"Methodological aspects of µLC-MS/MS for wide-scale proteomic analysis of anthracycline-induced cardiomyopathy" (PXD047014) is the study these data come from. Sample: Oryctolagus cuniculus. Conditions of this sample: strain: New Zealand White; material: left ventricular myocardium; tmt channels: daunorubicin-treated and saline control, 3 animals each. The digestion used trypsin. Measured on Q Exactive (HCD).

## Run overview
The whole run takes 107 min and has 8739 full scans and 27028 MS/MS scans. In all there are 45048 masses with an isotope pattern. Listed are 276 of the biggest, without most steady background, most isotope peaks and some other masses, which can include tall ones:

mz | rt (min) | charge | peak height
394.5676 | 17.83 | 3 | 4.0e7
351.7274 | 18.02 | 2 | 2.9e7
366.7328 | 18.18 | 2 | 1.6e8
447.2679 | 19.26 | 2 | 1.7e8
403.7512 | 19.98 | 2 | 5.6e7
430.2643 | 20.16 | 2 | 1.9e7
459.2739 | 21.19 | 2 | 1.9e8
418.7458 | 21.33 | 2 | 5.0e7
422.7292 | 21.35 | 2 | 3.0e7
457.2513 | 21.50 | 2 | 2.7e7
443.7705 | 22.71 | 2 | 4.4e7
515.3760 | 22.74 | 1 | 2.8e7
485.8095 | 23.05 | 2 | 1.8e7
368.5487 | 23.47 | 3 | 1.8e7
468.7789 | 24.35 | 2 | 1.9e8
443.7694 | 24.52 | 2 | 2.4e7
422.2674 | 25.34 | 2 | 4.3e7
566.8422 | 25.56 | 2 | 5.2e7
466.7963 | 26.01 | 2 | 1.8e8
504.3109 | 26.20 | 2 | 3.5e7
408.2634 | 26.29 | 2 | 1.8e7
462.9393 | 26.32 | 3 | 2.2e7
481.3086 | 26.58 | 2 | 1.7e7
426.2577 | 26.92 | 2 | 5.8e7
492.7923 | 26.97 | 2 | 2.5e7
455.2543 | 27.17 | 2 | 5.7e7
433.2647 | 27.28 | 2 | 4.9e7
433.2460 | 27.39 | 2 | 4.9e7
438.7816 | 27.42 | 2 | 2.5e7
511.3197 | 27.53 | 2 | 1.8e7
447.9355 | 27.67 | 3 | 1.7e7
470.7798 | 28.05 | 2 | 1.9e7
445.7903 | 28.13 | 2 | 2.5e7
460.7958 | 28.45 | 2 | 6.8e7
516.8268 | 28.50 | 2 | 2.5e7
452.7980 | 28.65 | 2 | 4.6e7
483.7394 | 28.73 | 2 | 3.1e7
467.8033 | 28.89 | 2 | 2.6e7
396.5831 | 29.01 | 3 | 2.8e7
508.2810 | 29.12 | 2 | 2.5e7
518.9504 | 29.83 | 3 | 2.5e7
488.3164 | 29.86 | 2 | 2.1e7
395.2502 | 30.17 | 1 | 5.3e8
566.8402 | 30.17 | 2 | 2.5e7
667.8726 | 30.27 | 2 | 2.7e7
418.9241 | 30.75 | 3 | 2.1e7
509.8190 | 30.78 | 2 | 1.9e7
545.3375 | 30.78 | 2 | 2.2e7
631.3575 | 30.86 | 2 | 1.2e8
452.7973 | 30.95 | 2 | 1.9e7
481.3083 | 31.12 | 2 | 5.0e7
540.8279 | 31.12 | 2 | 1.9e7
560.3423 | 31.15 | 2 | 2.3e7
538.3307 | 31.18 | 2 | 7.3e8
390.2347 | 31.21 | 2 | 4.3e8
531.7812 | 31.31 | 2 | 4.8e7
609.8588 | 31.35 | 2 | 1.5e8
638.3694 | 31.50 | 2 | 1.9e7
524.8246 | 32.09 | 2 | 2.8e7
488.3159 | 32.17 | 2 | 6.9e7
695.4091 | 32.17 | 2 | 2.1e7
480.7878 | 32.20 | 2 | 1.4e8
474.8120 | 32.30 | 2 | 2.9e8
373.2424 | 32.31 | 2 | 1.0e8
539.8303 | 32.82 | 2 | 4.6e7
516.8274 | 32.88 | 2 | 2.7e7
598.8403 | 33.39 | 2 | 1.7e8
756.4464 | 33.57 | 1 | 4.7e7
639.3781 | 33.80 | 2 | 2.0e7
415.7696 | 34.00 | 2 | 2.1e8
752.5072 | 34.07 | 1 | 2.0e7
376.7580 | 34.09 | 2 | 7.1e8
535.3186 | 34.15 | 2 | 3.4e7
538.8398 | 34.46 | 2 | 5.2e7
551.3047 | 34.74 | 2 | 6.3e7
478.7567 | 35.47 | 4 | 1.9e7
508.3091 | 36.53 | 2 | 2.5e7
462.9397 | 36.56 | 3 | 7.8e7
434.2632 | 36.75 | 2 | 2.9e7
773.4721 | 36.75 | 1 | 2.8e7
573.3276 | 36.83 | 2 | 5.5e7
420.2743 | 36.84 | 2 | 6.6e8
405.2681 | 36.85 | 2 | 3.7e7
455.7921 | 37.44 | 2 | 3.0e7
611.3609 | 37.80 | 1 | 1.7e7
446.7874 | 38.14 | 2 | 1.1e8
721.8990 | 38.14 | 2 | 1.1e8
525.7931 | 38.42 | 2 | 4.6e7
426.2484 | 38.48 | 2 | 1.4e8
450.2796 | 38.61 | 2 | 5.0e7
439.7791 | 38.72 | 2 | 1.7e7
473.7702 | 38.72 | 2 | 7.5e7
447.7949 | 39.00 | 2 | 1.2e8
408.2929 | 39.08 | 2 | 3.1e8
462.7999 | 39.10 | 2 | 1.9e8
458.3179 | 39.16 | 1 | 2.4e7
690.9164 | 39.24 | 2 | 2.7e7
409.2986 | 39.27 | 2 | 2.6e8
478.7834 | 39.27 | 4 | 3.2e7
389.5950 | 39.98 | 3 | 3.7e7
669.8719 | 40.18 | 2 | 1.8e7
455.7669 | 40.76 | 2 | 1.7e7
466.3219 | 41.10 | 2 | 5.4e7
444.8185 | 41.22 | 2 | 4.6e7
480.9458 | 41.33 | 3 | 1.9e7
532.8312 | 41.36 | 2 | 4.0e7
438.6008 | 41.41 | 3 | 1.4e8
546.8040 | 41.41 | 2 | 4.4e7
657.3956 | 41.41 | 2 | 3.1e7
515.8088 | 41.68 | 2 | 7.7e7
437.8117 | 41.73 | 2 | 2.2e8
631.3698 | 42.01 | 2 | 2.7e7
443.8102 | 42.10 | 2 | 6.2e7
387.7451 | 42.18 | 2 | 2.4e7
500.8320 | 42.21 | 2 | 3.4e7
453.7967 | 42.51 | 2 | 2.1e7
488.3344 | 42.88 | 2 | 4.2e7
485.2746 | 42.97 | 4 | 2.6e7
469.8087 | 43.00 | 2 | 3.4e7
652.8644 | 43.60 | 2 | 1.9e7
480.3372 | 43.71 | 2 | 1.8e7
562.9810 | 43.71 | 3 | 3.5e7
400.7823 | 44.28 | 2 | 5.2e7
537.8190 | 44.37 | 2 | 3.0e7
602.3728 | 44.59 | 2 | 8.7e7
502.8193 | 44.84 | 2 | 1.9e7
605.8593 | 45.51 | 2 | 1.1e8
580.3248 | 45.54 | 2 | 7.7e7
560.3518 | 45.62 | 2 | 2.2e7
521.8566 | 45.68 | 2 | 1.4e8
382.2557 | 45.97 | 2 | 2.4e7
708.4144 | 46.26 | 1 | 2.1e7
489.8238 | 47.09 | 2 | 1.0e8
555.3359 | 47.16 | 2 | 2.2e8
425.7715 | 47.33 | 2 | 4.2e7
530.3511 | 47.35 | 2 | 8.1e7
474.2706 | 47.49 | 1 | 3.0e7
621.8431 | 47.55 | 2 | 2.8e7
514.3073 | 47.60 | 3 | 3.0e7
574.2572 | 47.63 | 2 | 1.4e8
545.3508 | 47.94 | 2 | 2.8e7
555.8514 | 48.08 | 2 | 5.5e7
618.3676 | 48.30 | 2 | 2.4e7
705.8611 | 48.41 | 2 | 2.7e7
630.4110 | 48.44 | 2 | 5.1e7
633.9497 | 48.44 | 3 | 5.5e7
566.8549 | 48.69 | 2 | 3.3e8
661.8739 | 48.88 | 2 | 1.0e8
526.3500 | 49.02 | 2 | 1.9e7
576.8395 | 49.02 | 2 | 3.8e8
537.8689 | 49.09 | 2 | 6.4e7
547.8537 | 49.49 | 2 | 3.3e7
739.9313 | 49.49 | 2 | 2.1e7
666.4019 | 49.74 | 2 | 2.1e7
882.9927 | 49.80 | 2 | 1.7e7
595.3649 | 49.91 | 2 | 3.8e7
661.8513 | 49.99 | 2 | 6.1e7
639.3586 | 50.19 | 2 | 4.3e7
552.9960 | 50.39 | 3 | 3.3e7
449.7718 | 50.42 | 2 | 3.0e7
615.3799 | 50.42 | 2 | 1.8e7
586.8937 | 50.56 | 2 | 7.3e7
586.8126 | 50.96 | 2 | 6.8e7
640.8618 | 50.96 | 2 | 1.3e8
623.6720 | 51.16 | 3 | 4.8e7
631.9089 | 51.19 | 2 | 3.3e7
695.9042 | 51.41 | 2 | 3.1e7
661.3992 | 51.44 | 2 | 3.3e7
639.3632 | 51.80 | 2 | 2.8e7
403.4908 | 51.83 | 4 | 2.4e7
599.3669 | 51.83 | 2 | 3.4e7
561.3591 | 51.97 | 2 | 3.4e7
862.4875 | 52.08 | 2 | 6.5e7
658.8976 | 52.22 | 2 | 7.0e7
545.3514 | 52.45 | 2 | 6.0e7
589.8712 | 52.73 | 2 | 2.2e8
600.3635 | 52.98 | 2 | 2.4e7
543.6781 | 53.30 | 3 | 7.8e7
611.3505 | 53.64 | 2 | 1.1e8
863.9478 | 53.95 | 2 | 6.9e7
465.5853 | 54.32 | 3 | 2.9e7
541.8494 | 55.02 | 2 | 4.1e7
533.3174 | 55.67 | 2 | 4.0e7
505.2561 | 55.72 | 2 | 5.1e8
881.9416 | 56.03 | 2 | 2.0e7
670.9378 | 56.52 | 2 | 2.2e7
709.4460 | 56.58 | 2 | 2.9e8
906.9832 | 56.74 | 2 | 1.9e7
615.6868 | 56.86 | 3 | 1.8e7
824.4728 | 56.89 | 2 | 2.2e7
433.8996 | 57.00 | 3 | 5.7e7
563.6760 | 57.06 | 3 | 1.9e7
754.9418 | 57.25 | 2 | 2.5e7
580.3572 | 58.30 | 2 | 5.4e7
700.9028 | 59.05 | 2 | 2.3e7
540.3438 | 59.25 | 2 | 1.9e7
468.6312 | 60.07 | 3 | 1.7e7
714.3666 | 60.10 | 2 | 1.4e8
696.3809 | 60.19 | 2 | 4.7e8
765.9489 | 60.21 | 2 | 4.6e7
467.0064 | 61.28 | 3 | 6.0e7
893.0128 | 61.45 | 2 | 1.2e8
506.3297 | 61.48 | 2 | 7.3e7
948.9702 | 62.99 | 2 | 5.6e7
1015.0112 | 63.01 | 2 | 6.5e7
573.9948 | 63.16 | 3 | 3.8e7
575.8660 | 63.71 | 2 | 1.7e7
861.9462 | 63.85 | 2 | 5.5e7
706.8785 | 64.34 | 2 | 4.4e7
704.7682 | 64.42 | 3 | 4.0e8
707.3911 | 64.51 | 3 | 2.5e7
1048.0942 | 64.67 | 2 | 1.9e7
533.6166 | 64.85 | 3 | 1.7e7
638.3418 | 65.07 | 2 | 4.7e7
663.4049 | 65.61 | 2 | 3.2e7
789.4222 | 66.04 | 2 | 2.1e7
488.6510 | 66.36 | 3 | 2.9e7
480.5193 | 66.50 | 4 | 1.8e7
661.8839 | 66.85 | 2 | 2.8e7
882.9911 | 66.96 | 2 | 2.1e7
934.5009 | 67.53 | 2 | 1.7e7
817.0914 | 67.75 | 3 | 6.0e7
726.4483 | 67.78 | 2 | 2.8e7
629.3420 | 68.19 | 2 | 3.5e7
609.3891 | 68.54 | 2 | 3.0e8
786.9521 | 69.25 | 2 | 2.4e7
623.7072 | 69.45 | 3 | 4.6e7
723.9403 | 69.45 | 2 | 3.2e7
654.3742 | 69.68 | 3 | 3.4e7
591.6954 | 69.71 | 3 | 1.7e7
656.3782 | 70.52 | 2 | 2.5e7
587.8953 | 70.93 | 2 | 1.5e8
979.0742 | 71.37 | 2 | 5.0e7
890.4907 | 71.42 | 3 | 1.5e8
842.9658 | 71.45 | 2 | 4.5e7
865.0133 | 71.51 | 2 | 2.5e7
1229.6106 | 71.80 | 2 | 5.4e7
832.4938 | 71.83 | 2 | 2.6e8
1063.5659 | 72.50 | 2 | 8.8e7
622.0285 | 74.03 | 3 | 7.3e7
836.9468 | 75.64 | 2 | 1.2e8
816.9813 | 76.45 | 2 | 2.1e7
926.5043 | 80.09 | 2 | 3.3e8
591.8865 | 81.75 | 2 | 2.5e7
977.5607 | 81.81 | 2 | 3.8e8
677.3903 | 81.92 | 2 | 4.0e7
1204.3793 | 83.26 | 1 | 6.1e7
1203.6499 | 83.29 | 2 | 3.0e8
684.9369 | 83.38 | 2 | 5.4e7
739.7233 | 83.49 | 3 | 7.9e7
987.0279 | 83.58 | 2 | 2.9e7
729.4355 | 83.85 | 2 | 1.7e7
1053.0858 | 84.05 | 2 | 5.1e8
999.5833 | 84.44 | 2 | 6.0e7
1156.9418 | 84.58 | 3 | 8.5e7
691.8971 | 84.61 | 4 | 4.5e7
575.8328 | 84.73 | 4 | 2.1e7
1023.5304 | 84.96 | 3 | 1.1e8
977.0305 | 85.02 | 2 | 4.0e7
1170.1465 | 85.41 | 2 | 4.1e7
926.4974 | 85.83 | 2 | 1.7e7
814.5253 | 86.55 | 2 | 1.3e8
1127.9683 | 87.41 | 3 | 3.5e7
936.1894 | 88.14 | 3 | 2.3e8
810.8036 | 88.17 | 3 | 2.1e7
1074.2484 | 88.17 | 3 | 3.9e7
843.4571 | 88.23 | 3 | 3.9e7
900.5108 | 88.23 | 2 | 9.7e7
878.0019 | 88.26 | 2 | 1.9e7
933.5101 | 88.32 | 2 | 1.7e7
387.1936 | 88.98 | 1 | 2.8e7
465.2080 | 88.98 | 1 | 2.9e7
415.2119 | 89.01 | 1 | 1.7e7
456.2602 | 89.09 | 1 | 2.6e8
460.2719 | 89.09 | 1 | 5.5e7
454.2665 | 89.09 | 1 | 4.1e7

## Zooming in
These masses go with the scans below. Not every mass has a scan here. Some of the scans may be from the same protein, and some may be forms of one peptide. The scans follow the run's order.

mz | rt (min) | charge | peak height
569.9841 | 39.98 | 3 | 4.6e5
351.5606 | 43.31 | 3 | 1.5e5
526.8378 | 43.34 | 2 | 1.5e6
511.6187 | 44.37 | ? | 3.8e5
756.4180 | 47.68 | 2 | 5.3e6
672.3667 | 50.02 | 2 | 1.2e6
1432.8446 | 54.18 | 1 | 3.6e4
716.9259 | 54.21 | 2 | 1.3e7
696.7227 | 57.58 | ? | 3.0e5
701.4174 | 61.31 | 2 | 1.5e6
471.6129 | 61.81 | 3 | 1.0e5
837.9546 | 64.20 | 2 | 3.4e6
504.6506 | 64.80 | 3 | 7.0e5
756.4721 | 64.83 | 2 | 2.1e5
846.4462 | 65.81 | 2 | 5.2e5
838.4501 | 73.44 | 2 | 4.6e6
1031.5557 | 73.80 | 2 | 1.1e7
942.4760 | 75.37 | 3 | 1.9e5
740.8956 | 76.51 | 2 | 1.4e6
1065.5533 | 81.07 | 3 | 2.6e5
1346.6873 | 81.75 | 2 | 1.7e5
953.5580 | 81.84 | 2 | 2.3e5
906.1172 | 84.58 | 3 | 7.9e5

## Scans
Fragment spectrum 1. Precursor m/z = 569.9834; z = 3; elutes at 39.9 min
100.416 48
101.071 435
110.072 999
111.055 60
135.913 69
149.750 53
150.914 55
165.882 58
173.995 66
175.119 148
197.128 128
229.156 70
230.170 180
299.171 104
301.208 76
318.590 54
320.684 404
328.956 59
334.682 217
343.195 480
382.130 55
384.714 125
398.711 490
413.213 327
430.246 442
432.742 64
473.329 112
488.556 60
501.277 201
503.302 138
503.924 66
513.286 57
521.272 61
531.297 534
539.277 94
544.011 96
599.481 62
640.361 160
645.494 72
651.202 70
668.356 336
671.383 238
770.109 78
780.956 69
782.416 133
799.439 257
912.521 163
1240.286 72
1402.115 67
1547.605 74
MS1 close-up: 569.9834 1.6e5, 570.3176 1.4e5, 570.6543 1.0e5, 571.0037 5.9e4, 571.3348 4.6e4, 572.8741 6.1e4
Interpretation: (+229.16)-AETHQLQGLAPGTR - almost certain
Protein: Tenascin XB (G1SSA8)
Annotation:
101.07	immonium Q
110.07	immonium H
175.12	y1
230.17	intact tag
299.17	y6-17^2
301.21	b1
334.68	b4^2
398.71	b5^2
413.21	y4-17
430.25	b2
501.28	y5
503.30	a3
513.29	b3-18
531.30	b3
539.28	b8-17^2
640.36	a4
668.36	b4
671.38	y7
782.42	y8-17
799.44	y8
912.52	y9

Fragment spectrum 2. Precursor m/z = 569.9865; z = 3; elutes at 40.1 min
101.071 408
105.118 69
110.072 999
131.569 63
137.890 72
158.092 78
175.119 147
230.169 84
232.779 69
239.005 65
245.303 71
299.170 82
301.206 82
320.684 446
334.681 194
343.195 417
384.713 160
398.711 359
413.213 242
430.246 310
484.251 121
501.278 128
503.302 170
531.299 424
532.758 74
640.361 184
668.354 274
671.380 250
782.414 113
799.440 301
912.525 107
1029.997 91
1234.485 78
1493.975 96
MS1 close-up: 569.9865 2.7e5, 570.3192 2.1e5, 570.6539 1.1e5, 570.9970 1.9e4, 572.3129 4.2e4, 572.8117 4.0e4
Same precursor as scan 1 and at about the same time. Recurring here: that scan's b4, b4^2, b5^2, y1, y5, y7, y8 and y9.
Interpretation: (+229.16)-AETHQLQGLAPGTR - almost certain
Protein: Tenascin XB (G1SSA8)
Annotation:
101.07	immonium Q
110.07	immonium H
158.09	y1-17
175.12	y1
230.17	intact tag
299.17	y6-17^2
301.21	b1
334.68	b4^2
398.71	b5^2
413.21	y4-17
430.25	b2
484.25	y5-17
501.28	y5
503.30	a3
531.30	b3
640.36	a4
668.35	b4
671.38	y7
782.41	y8-17
799.44	y8
912.53	y9

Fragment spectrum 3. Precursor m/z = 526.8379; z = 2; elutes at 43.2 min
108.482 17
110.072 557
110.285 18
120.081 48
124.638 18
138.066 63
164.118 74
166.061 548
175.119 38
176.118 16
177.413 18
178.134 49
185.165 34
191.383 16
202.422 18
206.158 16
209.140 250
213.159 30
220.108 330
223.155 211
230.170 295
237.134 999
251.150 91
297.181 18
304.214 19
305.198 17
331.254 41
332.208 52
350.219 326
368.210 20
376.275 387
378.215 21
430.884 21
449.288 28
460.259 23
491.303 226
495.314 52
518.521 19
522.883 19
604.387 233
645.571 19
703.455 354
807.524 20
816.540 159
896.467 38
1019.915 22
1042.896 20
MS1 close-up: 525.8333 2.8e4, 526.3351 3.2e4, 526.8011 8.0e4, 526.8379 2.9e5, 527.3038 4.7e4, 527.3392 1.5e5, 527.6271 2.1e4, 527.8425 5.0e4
Interpretation: VHIVIDK(+229.16) - almost certain
Protein: Titin (Q28633)
Annotation:
110.07	immonium H
185.17	IV-28 internal
209.14	a2
213.16	IV internal
223.16	HI-28 internal
230.17	intact tag
237.13	b2
251.15	HI internal
332.21	b3-18
350.22	b3
376.28	y1
449.29	b4
491.30	y2
604.39	y3
703.46	y4
816.54	y5

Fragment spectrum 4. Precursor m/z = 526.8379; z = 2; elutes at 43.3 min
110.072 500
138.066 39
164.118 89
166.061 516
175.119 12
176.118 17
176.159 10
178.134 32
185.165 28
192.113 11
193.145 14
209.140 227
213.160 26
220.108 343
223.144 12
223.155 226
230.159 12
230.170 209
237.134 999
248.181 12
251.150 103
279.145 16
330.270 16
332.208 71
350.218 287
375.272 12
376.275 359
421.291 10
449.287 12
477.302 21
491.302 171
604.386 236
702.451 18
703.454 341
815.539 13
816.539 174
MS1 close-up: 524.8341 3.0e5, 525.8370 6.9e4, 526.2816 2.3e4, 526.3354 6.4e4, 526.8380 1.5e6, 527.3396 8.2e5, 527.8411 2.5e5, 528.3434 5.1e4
The same precursor as scan 3 and at about the same time. Shared peaks include that scan's b2, b3, b4, y1, y2, y3, y4 and y5.
Interpretation: VHIVIDK(+229.16) - almost certain
Protein: Titin (Q28633)
Annotation:
110.07	immonium H
185.17	IV-28 internal
209.14	a2
213.16	IV internal
223.16	HI-28 internal
230.17	intact tag
237.13	b2
251.15	HI internal
332.21	b3-18
350.22	b3
376.28	y1
421.29	a4
449.29	b4
477.30	y6^2
491.30	y2
604.39	y3
703.45	y4
816.54	y5

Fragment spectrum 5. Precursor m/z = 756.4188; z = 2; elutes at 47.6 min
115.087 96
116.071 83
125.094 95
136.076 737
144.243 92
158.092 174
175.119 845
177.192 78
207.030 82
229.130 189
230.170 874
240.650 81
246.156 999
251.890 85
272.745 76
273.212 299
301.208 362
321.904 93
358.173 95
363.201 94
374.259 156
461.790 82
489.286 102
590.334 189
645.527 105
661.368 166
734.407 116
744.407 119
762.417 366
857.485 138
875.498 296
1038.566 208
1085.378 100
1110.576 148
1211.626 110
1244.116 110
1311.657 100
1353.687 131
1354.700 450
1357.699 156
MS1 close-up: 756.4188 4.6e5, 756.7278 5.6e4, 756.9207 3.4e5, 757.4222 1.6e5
Interpretation: (+229.16)-ATSTATLYVEAR - almost certain
Protein: Titin (Q28633)
Annotation:
136.08	immonium Y
158.09	y1-17
175.12	y1
229.13	y2-17
230.17	intact tag
246.16	y2
273.21	a1
301.21	b1
358.17	y3-17
374.26	a2
489.29	b3
590.33	b4
661.37	b5
744.41	b6-18
762.42	b6
857.49	b7-18
875.50	b7
1038.57	b8
1110.58	y10
1211.63	y11

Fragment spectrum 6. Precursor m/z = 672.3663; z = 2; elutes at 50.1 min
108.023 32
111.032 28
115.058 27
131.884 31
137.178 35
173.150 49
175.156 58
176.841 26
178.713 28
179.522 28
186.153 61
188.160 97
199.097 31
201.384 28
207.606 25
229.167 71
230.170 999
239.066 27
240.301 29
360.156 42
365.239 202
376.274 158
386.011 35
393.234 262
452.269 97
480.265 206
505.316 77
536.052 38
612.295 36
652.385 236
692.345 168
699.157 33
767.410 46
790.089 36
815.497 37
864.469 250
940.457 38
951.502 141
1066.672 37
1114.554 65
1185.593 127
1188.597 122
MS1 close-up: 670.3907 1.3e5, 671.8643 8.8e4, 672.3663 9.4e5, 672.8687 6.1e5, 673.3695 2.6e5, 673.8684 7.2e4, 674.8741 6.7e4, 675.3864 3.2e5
Interpretation: (+229.16)-YSPDFEK(+229.16) - almost certain
Protein: Glutathione S-transferase (GSTM3, G1T0R9)
Annotation:
230.17	intact tag
360.16	PDF internal
365.24	a1
376.27	y1
393.23	b1
452.27	a2
480.27	b2
505.32	y2
652.39	y3
692.35	b4
767.41	y4
864.47	y5
951.50	y6

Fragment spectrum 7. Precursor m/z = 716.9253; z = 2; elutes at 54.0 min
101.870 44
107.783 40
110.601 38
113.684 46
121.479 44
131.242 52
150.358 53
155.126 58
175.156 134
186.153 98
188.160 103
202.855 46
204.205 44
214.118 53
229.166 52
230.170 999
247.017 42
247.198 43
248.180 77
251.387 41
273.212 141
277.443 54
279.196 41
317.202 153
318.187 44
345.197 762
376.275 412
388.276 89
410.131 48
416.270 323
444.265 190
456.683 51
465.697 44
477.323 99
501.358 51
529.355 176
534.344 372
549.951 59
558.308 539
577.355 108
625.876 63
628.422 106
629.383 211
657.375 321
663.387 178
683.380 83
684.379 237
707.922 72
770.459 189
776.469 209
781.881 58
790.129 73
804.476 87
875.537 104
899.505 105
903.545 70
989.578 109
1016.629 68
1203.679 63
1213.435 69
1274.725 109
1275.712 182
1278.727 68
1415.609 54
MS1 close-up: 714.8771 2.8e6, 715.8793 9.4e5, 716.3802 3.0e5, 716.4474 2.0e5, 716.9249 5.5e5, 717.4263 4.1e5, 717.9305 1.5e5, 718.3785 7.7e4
Interpretation: (+229.16)-DVNVLEGTK(+229.16) - almost certain
Protein: Titin (Q28633)
Annotation:
214.12	VN internal
230.17	intact tag
317.20	a1
345.20	b1
376.28	y1
416.27	a2
444.27	b2
477.32	y2
534.34	y3
558.31	b3
629.38	a4
657.38	b4
663.39	y4
707.92	precursor-18^2
770.46	b5
776.47	y5
875.54	y6
899.51	b6
989.58	y7

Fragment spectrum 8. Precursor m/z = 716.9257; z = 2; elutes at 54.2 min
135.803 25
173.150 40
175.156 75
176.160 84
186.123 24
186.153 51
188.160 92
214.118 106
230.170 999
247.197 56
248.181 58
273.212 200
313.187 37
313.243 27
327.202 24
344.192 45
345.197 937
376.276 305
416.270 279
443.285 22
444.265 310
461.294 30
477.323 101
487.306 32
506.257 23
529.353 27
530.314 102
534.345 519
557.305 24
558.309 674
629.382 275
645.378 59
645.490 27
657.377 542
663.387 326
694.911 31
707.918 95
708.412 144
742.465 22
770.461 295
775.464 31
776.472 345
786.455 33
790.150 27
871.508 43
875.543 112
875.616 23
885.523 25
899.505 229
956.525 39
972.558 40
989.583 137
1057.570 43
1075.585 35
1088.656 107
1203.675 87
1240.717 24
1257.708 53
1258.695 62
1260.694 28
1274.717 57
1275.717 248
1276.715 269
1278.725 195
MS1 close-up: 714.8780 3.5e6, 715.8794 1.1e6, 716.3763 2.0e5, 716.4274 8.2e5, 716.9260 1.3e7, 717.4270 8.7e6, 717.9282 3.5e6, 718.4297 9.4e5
Same precursor as scan 7 and at about the same time. Recurring here: that scan's b6, y1, y2, y3, y4, y5, y6 and y7.
Interpretation: (+229.16)-DVNVLEGTK(+229.16) - almost certain
Protein: Titin (Q28633)
Annotation:
186.12	VN-28 internal
214.12	VN internal
230.17	intact tag
313.19	VNV internal
327.20	NVL internal
345.20	b1
376.28	y1
416.27	a2
444.27	b2
477.32	y2
530.31	a3
534.35	y3
558.31	b3
629.38	a4
645.38	y4-18
657.38	b4
663.39	y4
707.92	precursor-18^2
708.41	precursor-17^2
742.47	a5
770.46	b5
776.47	y5
871.51	a6
875.54	y6
899.51	b6
956.53	b7
972.56	y7-17
989.58	y7
1057.57	b8
1088.66	y8

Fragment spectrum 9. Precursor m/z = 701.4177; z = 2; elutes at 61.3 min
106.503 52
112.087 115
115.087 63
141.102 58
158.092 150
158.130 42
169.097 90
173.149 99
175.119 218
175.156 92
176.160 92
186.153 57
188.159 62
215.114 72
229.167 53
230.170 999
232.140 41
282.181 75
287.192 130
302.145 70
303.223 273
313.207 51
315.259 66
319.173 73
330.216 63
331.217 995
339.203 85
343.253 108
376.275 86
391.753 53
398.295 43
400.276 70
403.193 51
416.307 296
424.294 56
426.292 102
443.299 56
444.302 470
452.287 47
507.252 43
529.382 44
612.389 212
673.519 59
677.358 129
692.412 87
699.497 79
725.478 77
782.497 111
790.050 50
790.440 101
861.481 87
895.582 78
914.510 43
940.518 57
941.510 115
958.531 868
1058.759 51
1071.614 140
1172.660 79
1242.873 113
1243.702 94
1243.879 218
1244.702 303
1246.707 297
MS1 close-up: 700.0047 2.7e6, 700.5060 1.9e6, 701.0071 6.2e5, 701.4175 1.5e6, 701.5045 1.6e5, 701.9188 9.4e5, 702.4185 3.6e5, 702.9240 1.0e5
Interpretation: (+229.16)-TIPALGLSTSGR - almost certain
Protein: Titin (Q28633)
Annotation:
112.09	immonium R-17
141.10	PA-28 internal
158.09	y1-17
169.10	PA internal
175.12	y1
215.11	y2-17
230.17	intact tag
232.14	y2
282.18	IPA internal
302.15	y3-17
303.22	a1
319.17	y3
331.22	b1
339.20	PALG internal
403.19	y4-17
416.31	a2
426.29	b2-18
444.30	b2
452.29	PALGL internal
507.25	y5
612.39	b4
677.36	y7
692.41	precursor-18^2
725.48	b5
782.50	b6
790.44	y8
861.48	y9
895.58	b7
940.52	y10-18
941.51	y10-17
958.53	y10
1071.61	y11

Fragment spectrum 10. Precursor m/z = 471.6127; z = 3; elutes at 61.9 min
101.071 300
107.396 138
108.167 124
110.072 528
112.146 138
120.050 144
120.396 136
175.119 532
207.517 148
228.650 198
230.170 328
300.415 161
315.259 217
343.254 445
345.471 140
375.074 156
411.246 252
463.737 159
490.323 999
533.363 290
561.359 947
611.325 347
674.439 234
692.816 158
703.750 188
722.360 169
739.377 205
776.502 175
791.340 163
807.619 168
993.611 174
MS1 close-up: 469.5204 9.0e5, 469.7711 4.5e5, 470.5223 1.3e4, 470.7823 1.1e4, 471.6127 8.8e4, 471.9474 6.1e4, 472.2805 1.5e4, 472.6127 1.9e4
Interpretation: (+229.16)-LFALQAEVHR - almost certain
Protein: WD repeat-containing protein 91 (WDR91, G1T6X0)
Annotation:
101.07	immonium Q
110.07	immonium H
175.12	y1
230.17	intact tag
315.26	a1
343.25	b1
411.25	y3
490.32	b2
533.36	a3
561.36	b3
611.33	y5
674.44	b4
722.36	y6-17
739.38	y6

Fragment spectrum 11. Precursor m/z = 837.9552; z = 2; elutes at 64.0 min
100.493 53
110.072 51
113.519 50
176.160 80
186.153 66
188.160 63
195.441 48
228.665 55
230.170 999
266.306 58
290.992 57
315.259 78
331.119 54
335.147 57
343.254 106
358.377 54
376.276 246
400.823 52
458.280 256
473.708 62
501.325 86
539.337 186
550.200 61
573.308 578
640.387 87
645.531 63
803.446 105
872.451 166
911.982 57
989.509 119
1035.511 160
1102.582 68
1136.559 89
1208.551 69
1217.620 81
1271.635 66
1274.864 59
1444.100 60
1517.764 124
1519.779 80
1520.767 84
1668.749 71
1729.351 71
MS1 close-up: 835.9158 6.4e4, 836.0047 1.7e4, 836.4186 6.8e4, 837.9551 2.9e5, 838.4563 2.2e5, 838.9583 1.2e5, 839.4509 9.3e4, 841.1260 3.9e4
Interpretation: (+229.16)-LDDIGEYTYK(+229.16) - almost certain
Protein: Titin (Q28633)
Annotation:
230.17	intact tag
315.26	a1
343.25	b1
376.28	y1
458.28	b2
539.34	y2
573.31	b3
640.39	y3
803.45	y4
872.45	b6
989.51	y6
1035.51	b7
1102.58	y7
1136.56	b8
1217.62	y8

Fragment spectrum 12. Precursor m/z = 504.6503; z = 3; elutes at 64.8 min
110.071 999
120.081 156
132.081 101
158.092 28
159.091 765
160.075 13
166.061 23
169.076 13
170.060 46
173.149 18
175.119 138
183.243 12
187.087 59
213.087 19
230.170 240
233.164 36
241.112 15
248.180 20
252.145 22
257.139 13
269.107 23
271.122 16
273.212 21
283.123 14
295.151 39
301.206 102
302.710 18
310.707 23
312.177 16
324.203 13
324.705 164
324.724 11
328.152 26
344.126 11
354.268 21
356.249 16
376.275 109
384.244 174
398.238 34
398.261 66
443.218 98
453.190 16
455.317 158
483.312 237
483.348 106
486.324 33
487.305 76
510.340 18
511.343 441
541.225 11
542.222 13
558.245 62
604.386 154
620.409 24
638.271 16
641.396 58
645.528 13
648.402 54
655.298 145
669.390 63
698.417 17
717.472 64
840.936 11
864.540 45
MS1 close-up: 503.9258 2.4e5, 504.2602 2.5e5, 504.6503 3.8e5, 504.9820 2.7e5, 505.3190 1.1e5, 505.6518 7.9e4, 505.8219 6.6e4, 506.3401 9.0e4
Interpretation: (+229.16)-APIHFIVEK(+229.16) - almost certain
Protein: Platelet and endothelial cell adhesion molecule 1 (PECAM1, G1T8Z3)
Annotation:
110.07	immonium H
120.08	immonium F
230.17	intact tag
273.21	a1
301.21	b1
324.71	b4^2
376.28	y1
398.24	b5^2
398.26	b2
483.35	a3
487.31	y2-18
511.34	b3
604.39	y3
620.41	a4
648.40	b4
717.47	y4
864.54	y5

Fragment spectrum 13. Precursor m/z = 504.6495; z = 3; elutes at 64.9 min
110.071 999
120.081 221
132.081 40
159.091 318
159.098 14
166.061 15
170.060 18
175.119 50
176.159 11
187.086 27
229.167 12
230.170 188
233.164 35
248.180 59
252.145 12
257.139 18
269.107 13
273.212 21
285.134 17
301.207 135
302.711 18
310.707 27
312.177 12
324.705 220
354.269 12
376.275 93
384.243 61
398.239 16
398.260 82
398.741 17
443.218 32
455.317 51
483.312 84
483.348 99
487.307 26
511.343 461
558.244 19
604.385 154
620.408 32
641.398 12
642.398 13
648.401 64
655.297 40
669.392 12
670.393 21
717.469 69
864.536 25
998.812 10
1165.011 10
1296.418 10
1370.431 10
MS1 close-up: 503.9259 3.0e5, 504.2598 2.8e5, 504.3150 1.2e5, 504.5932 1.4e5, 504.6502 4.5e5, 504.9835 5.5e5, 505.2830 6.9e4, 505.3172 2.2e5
The same precursor as scan 12 and at about the same time. The peaks in common include that scan's b3, b4, b4^2, b5^2, y1, y3, y4 and y5.
Interpretation: (+229.16)-APIHFIVEK(+229.16) - almost certain
Protein: Platelet and endothelial cell adhesion molecule 1 (PECAM1, G1T8Z3)
Annotation:
110.07	immonium H
120.08	immonium F
230.17	intact tag
257.14	HF-28 internal
273.21	a1
285.13	HF internal
301.21	b1
324.71	b4^2
376.28	y1
398.24	b5^2
398.26	b2
483.35	a3
487.31	y2-18
511.34	b3
604.39	y3
620.41	a4
648.40	b4
717.47	y4
864.54	y5

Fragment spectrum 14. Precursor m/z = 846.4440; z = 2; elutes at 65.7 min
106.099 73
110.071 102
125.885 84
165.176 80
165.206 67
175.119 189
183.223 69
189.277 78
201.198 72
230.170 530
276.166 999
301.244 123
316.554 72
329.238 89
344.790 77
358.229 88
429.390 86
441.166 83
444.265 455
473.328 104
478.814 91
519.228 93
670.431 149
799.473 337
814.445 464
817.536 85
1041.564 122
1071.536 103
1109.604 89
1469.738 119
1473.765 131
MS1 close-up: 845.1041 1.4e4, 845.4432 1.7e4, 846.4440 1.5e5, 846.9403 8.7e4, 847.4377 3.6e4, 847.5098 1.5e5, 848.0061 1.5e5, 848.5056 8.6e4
Interpretation: (+229.16)-VDILENQLM(+15.99)DTR - almost certain
Protein: a variant or close relative of Glutathione S-transferase (GSTM3, G1T0R9)
Annotation:
175.12	y1
230.17	intact tag
276.17	y2
301.24	a1
329.24	b1
444.27	b2
670.43	b4
799.47	b5
814.45	precursor-64^2
1071.54	y9-64

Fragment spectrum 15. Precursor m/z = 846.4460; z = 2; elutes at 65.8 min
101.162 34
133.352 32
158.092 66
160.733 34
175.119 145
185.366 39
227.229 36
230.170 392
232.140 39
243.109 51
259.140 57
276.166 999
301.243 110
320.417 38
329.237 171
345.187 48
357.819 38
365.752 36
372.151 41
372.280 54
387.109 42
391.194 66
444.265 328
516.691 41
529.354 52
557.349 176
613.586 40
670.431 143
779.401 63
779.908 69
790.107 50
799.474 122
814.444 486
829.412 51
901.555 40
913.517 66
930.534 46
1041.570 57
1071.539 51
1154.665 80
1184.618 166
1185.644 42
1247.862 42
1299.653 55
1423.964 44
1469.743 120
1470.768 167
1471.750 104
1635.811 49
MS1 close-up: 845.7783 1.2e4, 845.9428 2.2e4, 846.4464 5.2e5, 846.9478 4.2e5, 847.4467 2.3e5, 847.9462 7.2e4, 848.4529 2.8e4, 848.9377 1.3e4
Same precursor as scan 14 and at about the same time. Shared peaks include that scan's b1, b2, b4, b5, y1 and y2.
Interpretation: (+229.16)-VDILENQLM(+15.99)DTR - almost certain
Protein: a variant or close relative of Glutathione S-transferase (GSTM3, G1T0R9)
Annotation:
158.09	y1-17
175.12	y1
230.17	intact tag
243.11	NQ internal
259.14	y2-17
276.17	y2
301.24	a1
329.24	b1
372.15	ENQ internal
391.19	y3
444.27	b2
529.35	a3
557.35	b3
670.43	b4
799.47	b5
814.44	precursor-64^2
829.41	y7-64
913.52	b6
1041.57	b7
1071.54	y9-64
1154.67	b8
1184.62	y10-64
1299.65	y11-64

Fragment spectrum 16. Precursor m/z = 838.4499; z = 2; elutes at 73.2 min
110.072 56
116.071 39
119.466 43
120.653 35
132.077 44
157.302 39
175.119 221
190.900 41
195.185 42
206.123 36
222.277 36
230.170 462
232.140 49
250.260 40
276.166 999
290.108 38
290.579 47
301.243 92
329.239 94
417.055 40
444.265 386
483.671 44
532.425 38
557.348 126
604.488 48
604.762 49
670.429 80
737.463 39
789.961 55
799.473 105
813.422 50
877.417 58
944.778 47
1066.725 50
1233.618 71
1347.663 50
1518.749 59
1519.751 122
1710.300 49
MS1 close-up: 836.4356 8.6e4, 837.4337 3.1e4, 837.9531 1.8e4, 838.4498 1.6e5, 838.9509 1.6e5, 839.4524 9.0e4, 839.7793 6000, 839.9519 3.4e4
Against scan 14, the neutral mass is about 15.99 Da lighter. Recurring here: scan 14's b1, b2, b4, b5, y1 and y2.
Interpretation: (+229.16)-VDILENQLMDTR - almost certain
Protein: a variant or close relative of Glutathione S-transferase (GSTM3, G1T0R9)
Annotation:
175.12	y1
230.17	intact tag
276.17	y2
301.24	a1
329.24	b1
444.27	b2
557.35	b3
670.43	b4
799.47	b5
877.42	y7
1347.66	y11

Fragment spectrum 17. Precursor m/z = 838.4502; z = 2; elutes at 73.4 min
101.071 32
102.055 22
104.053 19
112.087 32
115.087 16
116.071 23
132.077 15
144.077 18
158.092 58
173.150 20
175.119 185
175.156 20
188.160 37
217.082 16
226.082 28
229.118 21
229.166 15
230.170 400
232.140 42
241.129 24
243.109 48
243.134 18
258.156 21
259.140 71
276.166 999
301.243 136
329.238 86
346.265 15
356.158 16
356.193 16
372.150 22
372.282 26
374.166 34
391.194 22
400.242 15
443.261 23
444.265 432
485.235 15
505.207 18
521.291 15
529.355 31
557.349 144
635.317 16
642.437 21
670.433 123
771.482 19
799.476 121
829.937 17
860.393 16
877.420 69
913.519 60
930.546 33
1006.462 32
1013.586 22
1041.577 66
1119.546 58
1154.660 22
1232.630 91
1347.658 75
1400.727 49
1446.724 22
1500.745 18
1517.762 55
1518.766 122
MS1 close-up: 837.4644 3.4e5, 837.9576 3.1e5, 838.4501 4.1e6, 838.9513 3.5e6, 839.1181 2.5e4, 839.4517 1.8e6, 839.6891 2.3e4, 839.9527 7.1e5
Same precursor as scan 16 and at about the same time. Recurring here: that scan's b2, b3, b4, b5, y1, y2, y7 and y11.
Interpretation: (+229.16)-VDILENQLMDTR - almost certain
Protein: a variant or close relative of Glutathione S-transferase (GSTM3, G1T0R9)
Annotation:
101.07	immonium Q
102.06	immonium E
104.05	immonium M
112.09	immonium R-17
158.09	y1-17
175.12	y1
217.08	DT internal
229.12	DI internal
230.17	intact tag
243.11	NQ internal
243.13	LE internal
258.16	y2-18
259.14	y2-17
276.17	y2
301.24	a1
329.24	b1
356.19	NQL internal
372.15	ENQ internal
374.17	y3-17
391.19	y3
444.27	b2
485.24	LENQ internal
505.21	y4-17
529.36	a3
557.35	b3
635.32	y5
642.44	a4
670.43	b4
771.48	a5
799.48	b5
829.94	precursor-17^2
860.39	y7-17
877.42	y7
913.52	b6
1006.46	y8
1013.59	a7
1041.58	b7
1119.55	y9
1154.66	b8
1232.63	y10
1347.66	y11
1400.73	b10

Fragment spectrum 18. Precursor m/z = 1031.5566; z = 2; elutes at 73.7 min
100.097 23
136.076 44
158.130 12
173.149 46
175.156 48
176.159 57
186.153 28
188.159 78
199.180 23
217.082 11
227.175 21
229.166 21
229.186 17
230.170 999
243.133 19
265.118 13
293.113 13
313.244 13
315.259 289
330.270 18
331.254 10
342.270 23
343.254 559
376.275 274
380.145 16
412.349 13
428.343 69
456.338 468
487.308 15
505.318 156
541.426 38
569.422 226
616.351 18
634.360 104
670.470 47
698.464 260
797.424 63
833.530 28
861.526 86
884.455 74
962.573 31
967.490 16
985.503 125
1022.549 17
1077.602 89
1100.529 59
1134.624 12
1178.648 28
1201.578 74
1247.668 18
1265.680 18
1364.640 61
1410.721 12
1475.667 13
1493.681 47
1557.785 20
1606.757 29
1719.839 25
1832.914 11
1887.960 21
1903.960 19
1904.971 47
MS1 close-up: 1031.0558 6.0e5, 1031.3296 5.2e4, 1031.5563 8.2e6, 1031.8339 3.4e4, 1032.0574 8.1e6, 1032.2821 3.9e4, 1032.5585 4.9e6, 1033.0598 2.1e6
Interpretation: (+229.16)-LLLEYTDTSYEEK(+229.16) - almost certain
Protein: Glutathione S-transferase (GSTM3, G1T0R9)
Annotation:
136.08	immonium Y
199.18	LL-28 internal
217.08	TD internal
227.18	LL internal
230.17	intact tag
243.13	LE internal
265.12	YT internal
293.11	EY internal
315.26	a1
343.25	b1
376.28	y1
380.15	YTD internal
428.34	a2
456.34	b2
487.31	y2-18
505.32	y2
541.43	a3
569.42	b3
616.35	y3-18
634.36	y3
670.47	a4
698.46	b4
797.42	y4
833.53	a5
861.53	b5
884.46	y5
962.57	b6
967.49	y6-18
985.50	y6
1022.55	precursor-18^2
1077.60	b7
1100.53	y7
1178.65	b8
1201.58	y8
1247.67	b9-18
1265.68	b9
1364.64	y9
1410.72	b10-18
1475.67	y10-18
1493.68	y10
1557.79	b11
1606.76	y11
1719.84	y12

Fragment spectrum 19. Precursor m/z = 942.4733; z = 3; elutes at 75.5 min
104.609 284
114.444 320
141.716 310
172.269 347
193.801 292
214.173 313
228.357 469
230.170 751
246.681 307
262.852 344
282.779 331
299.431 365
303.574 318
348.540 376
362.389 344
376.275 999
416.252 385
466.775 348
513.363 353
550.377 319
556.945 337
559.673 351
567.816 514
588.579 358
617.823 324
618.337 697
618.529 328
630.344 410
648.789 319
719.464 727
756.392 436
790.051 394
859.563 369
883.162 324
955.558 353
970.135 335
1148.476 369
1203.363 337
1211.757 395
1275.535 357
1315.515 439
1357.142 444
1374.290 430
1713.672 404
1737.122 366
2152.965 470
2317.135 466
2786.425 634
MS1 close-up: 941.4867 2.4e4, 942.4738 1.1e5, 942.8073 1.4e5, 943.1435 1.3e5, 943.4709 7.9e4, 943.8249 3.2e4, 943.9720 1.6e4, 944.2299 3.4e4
Interpretation: (+229.16)-EK(+229.16)DTMATFEC(+45.99)ETSEPFVK(+229.16) - highly likely
Protein: Titin (Q28633)
Annotation:
230.17	intact tag
376.28	y1
416.25	b3^2
466.78	b4^2
567.82	b6^2
618.34	b7^2
719.46	y4
756.39	b9^2

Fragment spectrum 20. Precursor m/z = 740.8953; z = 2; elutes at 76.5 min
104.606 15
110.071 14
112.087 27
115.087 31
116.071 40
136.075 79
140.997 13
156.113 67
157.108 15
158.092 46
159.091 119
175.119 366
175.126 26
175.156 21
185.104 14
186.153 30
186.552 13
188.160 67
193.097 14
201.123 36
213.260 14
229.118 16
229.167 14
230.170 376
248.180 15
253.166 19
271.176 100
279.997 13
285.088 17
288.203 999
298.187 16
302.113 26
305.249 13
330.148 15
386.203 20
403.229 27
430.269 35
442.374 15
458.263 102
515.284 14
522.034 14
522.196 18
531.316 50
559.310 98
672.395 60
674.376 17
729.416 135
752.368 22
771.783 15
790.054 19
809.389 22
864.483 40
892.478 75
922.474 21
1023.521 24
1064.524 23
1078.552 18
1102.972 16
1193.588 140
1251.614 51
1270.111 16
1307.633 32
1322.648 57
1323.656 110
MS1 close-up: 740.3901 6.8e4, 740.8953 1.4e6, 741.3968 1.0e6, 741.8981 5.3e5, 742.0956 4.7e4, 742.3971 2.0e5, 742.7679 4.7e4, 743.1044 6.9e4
Interpretation: (+229.16)-PMTLGYWDLR - highly likely
Protein: a variant or close relative of Glutathione S-transferase (GSTM3, G1T0R9)
Annotation:
112.09	immonium R-17
136.08	immonium Y
157.11	y1-18
158.09	y1-17
159.09	immonium W
175.12	y1
201.12	DL-28 internal
229.12	DL internal
230.17	intact tag
271.18	y2-17
288.20	y2
302.11	WD internal
386.20	y3-17
403.23	y3
430.27	a2
458.26	b2
522.20	GYWD internal
531.32	a3
559.31	b3
672.40	b4
729.42	b5
752.37	y5
809.39	y6
864.48	a6
892.48	b6
922.47	y7
1023.52	y8
1078.55	b7
1193.59	b8

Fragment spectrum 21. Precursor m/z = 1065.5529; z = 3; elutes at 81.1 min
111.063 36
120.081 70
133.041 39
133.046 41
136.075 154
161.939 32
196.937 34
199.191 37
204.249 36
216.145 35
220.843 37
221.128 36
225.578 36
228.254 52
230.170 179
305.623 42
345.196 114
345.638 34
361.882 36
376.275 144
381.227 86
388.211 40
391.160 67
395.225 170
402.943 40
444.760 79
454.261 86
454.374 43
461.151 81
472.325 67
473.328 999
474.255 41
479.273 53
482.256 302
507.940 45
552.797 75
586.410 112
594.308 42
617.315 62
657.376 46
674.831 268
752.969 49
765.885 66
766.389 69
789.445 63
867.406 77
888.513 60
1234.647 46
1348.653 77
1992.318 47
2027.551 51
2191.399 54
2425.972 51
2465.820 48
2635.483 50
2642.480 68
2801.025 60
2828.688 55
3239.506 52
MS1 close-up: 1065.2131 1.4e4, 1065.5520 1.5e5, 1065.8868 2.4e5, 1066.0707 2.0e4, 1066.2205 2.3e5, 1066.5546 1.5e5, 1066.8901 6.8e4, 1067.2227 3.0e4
Interpretation: (+229.16)-DHPPIVSEEDISVGYSTFQDYIPK(+229.16) - highly likely
Protein: Ankyrin 2 (ANK2, A0A5F9CNS6)
Annotation:
120.08	immonium F
136.08	immonium Y
230.17	intact tag
345.20	b1
376.28	y1
391.16	FQD internal
395.23	b5^2
444.76	b6^2
454.26	a2
461.15	SEED internal
473.33	y2
479.27	b7-18^2
482.26	b2
552.80	b8^2
586.41	y3
617.32	b9^2
674.83	b10^2
765.89	b12-18^2
766.39	b12-18^2 M+1
789.45	b5
888.51	b6
1348.65	b10

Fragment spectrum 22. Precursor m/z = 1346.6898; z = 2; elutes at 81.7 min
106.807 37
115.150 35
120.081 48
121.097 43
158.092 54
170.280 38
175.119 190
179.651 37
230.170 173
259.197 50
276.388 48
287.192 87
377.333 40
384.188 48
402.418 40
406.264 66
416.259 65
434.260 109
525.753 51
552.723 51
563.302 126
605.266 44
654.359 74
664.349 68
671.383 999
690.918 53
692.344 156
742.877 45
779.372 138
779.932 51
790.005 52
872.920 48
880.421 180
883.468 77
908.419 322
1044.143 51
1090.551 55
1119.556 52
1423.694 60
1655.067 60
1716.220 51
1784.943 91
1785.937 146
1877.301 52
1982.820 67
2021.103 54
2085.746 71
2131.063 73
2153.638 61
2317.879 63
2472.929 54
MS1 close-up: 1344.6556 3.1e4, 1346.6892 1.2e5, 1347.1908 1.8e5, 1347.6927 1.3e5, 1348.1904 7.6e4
Interpretation: (+229.16)-GFEESEPLTGFLTTAPDGPTQLR - almost certain
Protein: Tenascin XB (G1SSA8)
Annotation:
120.08	immonium F
158.09	y1-17
175.12	y1
230.17	intact tag
259.20	a1
287.19	b1
384.19	GPTQ internal
406.26	a2
416.26	y3
434.26	b2
563.30	b3
654.36	y6-17
664.35	a4
671.38	y6
692.34	b4
779.37	b5
880.42	a6
883.47	y8
908.42	b6
1423.69	b11
1784.94	y17
1785.94	y17 M+1

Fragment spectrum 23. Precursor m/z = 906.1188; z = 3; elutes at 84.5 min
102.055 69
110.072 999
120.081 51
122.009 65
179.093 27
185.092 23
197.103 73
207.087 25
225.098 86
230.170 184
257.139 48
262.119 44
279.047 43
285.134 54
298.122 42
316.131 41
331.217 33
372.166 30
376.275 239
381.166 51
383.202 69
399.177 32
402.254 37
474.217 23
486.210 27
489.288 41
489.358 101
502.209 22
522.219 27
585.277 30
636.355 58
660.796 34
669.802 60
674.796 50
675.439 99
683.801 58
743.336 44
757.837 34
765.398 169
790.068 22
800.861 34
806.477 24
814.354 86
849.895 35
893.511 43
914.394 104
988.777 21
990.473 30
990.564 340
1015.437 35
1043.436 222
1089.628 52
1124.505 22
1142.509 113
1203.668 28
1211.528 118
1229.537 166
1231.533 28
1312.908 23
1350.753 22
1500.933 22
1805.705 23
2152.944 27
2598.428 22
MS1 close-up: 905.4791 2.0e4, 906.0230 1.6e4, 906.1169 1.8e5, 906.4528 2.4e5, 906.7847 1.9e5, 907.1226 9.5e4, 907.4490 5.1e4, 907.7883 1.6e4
Interpretation: (+229.16)-TASFEC(+45.99)EVSHFNVPSMWLK(+229.16) - almost certain
Protein: Titin (Q28633)
Annotation:
102.06	immonium E
110.07	immonium H
120.08	immonium F
185.09	PS internal
197.10	SH-28 internal
207.09	SH-18 internal
225.10	SH internal
230.17	intact tag
257.14	HF-28 internal
262.12	FN internal
279.05	EC(+45.99) internal
285.13	HF internal
298.12	PSM-18 internal
316.13	PSM internal
331.22	b1
372.17	SHF internal
376.28	y1
399.18	HFN internal
402.25	b2
486.21	SHFN internal
489.29	b3
489.36	y2
502.21	PSMW internal
636.36	b4
674.80	b10-18^2
675.44	y3
683.80	b10^2
765.40	b5
806.48	y4
814.35	b12^2
893.51	y5
914.39	b6
990.56	y6
1015.44	a7
1043.44	b7
1089.63	y7
1142.51	b8
1203.67	y8
1211.53	b9-18
1229.54	b9
1350.75	y9

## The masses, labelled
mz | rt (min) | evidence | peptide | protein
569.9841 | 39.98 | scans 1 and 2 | (+229.16)-AETHQLQGLAPGTR | Tenascin XB (G1SSA8)
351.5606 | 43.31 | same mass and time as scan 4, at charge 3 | VHIVIDK(+229.16) | Titin (Q28633)
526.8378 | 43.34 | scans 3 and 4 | VHIVIDK(+229.16) | Titin (Q28633)
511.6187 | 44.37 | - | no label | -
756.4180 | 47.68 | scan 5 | (+229.16)-ATSTATLYVEAR | Titin (Q28633)
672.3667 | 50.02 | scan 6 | (+229.16)-YSPDFEK(+229.16) | GSTM3
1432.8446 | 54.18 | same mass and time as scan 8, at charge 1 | (+229.16)-DVNVLEGTK(+229.16) | Titin (Q28633)
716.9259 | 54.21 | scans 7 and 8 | (+229.16)-DVNVLEGTK(+229.16) | Titin (Q28633)
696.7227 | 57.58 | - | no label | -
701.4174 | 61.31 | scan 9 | (+229.16)-TIPALGLSTSGR | Titin (Q28633)
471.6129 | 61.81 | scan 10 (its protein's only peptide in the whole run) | (+229.16)-LFALQAEVHR | WDR91 (rests on one peptide)
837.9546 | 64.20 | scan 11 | (+229.16)-LDDIGEYTYK(+229.16) | Titin (Q28633)
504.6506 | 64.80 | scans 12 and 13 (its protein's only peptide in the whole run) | (+229.16)-APIHFIVEK(+229.16) | PECAM1 (rests on one peptide)
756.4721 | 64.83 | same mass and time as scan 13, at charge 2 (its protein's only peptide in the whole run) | (+229.16)-APIHFIVEK(+229.16) | PECAM1 (rests on one peptide)
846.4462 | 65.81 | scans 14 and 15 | (+229.16)-VDILENQLM(+15.99)DTR | a variant or close relative of GSTM3
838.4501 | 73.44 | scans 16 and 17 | (+229.16)-VDILENQLMDTR | a variant or close relative of GSTM3
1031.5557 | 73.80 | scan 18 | (+229.16)-LLLEYTDTSYEEK(+229.16) | GSTM3
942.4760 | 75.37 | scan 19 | (+229.16)-EK(+229.16)DTMATFEC(+45.99)ETSEPFVK(+229.16) | Titin (Q28633)
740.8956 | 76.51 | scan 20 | (+229.16)-PMTLGYWDLR | a variant or close relative of GSTM3
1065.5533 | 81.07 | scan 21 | (+229.16)-DHPPIVSEEDISVGYSTFQDYIPK(+229.16) | ANK2
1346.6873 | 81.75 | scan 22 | (+229.16)-GFEESEPLTGFLTTAPDGPTQLR | Tenascin XB (G1SSA8)
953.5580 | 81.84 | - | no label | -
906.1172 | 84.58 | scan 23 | (+229.16)-TASFEC(+45.99)EVSHFNVPSMWLK(+229.16) | Titin (Q28633)

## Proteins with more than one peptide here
- Scans 1, 2 and 22: 2 peptides of Tenascin XB (G1SSA8). These scans cover residues 425-438 and 448-470 of its 862 residues.
- Scans 3, 4, 5, 7, 8, 9, 11, 19 and 23: 7 peptides of Titin (Q28633). These scans cover residues 914-931, 1128-1134, 1155-1166, 1180-1188, 1410-1419, 1625-1643 and 1772-1783 of its 1802 residues.
- Scans 6, 14, 15, 16, 17, 18 and 20: 4 peptides of Glutathione S-transferase (GSTM3, G1T0R9) or of its close relatives.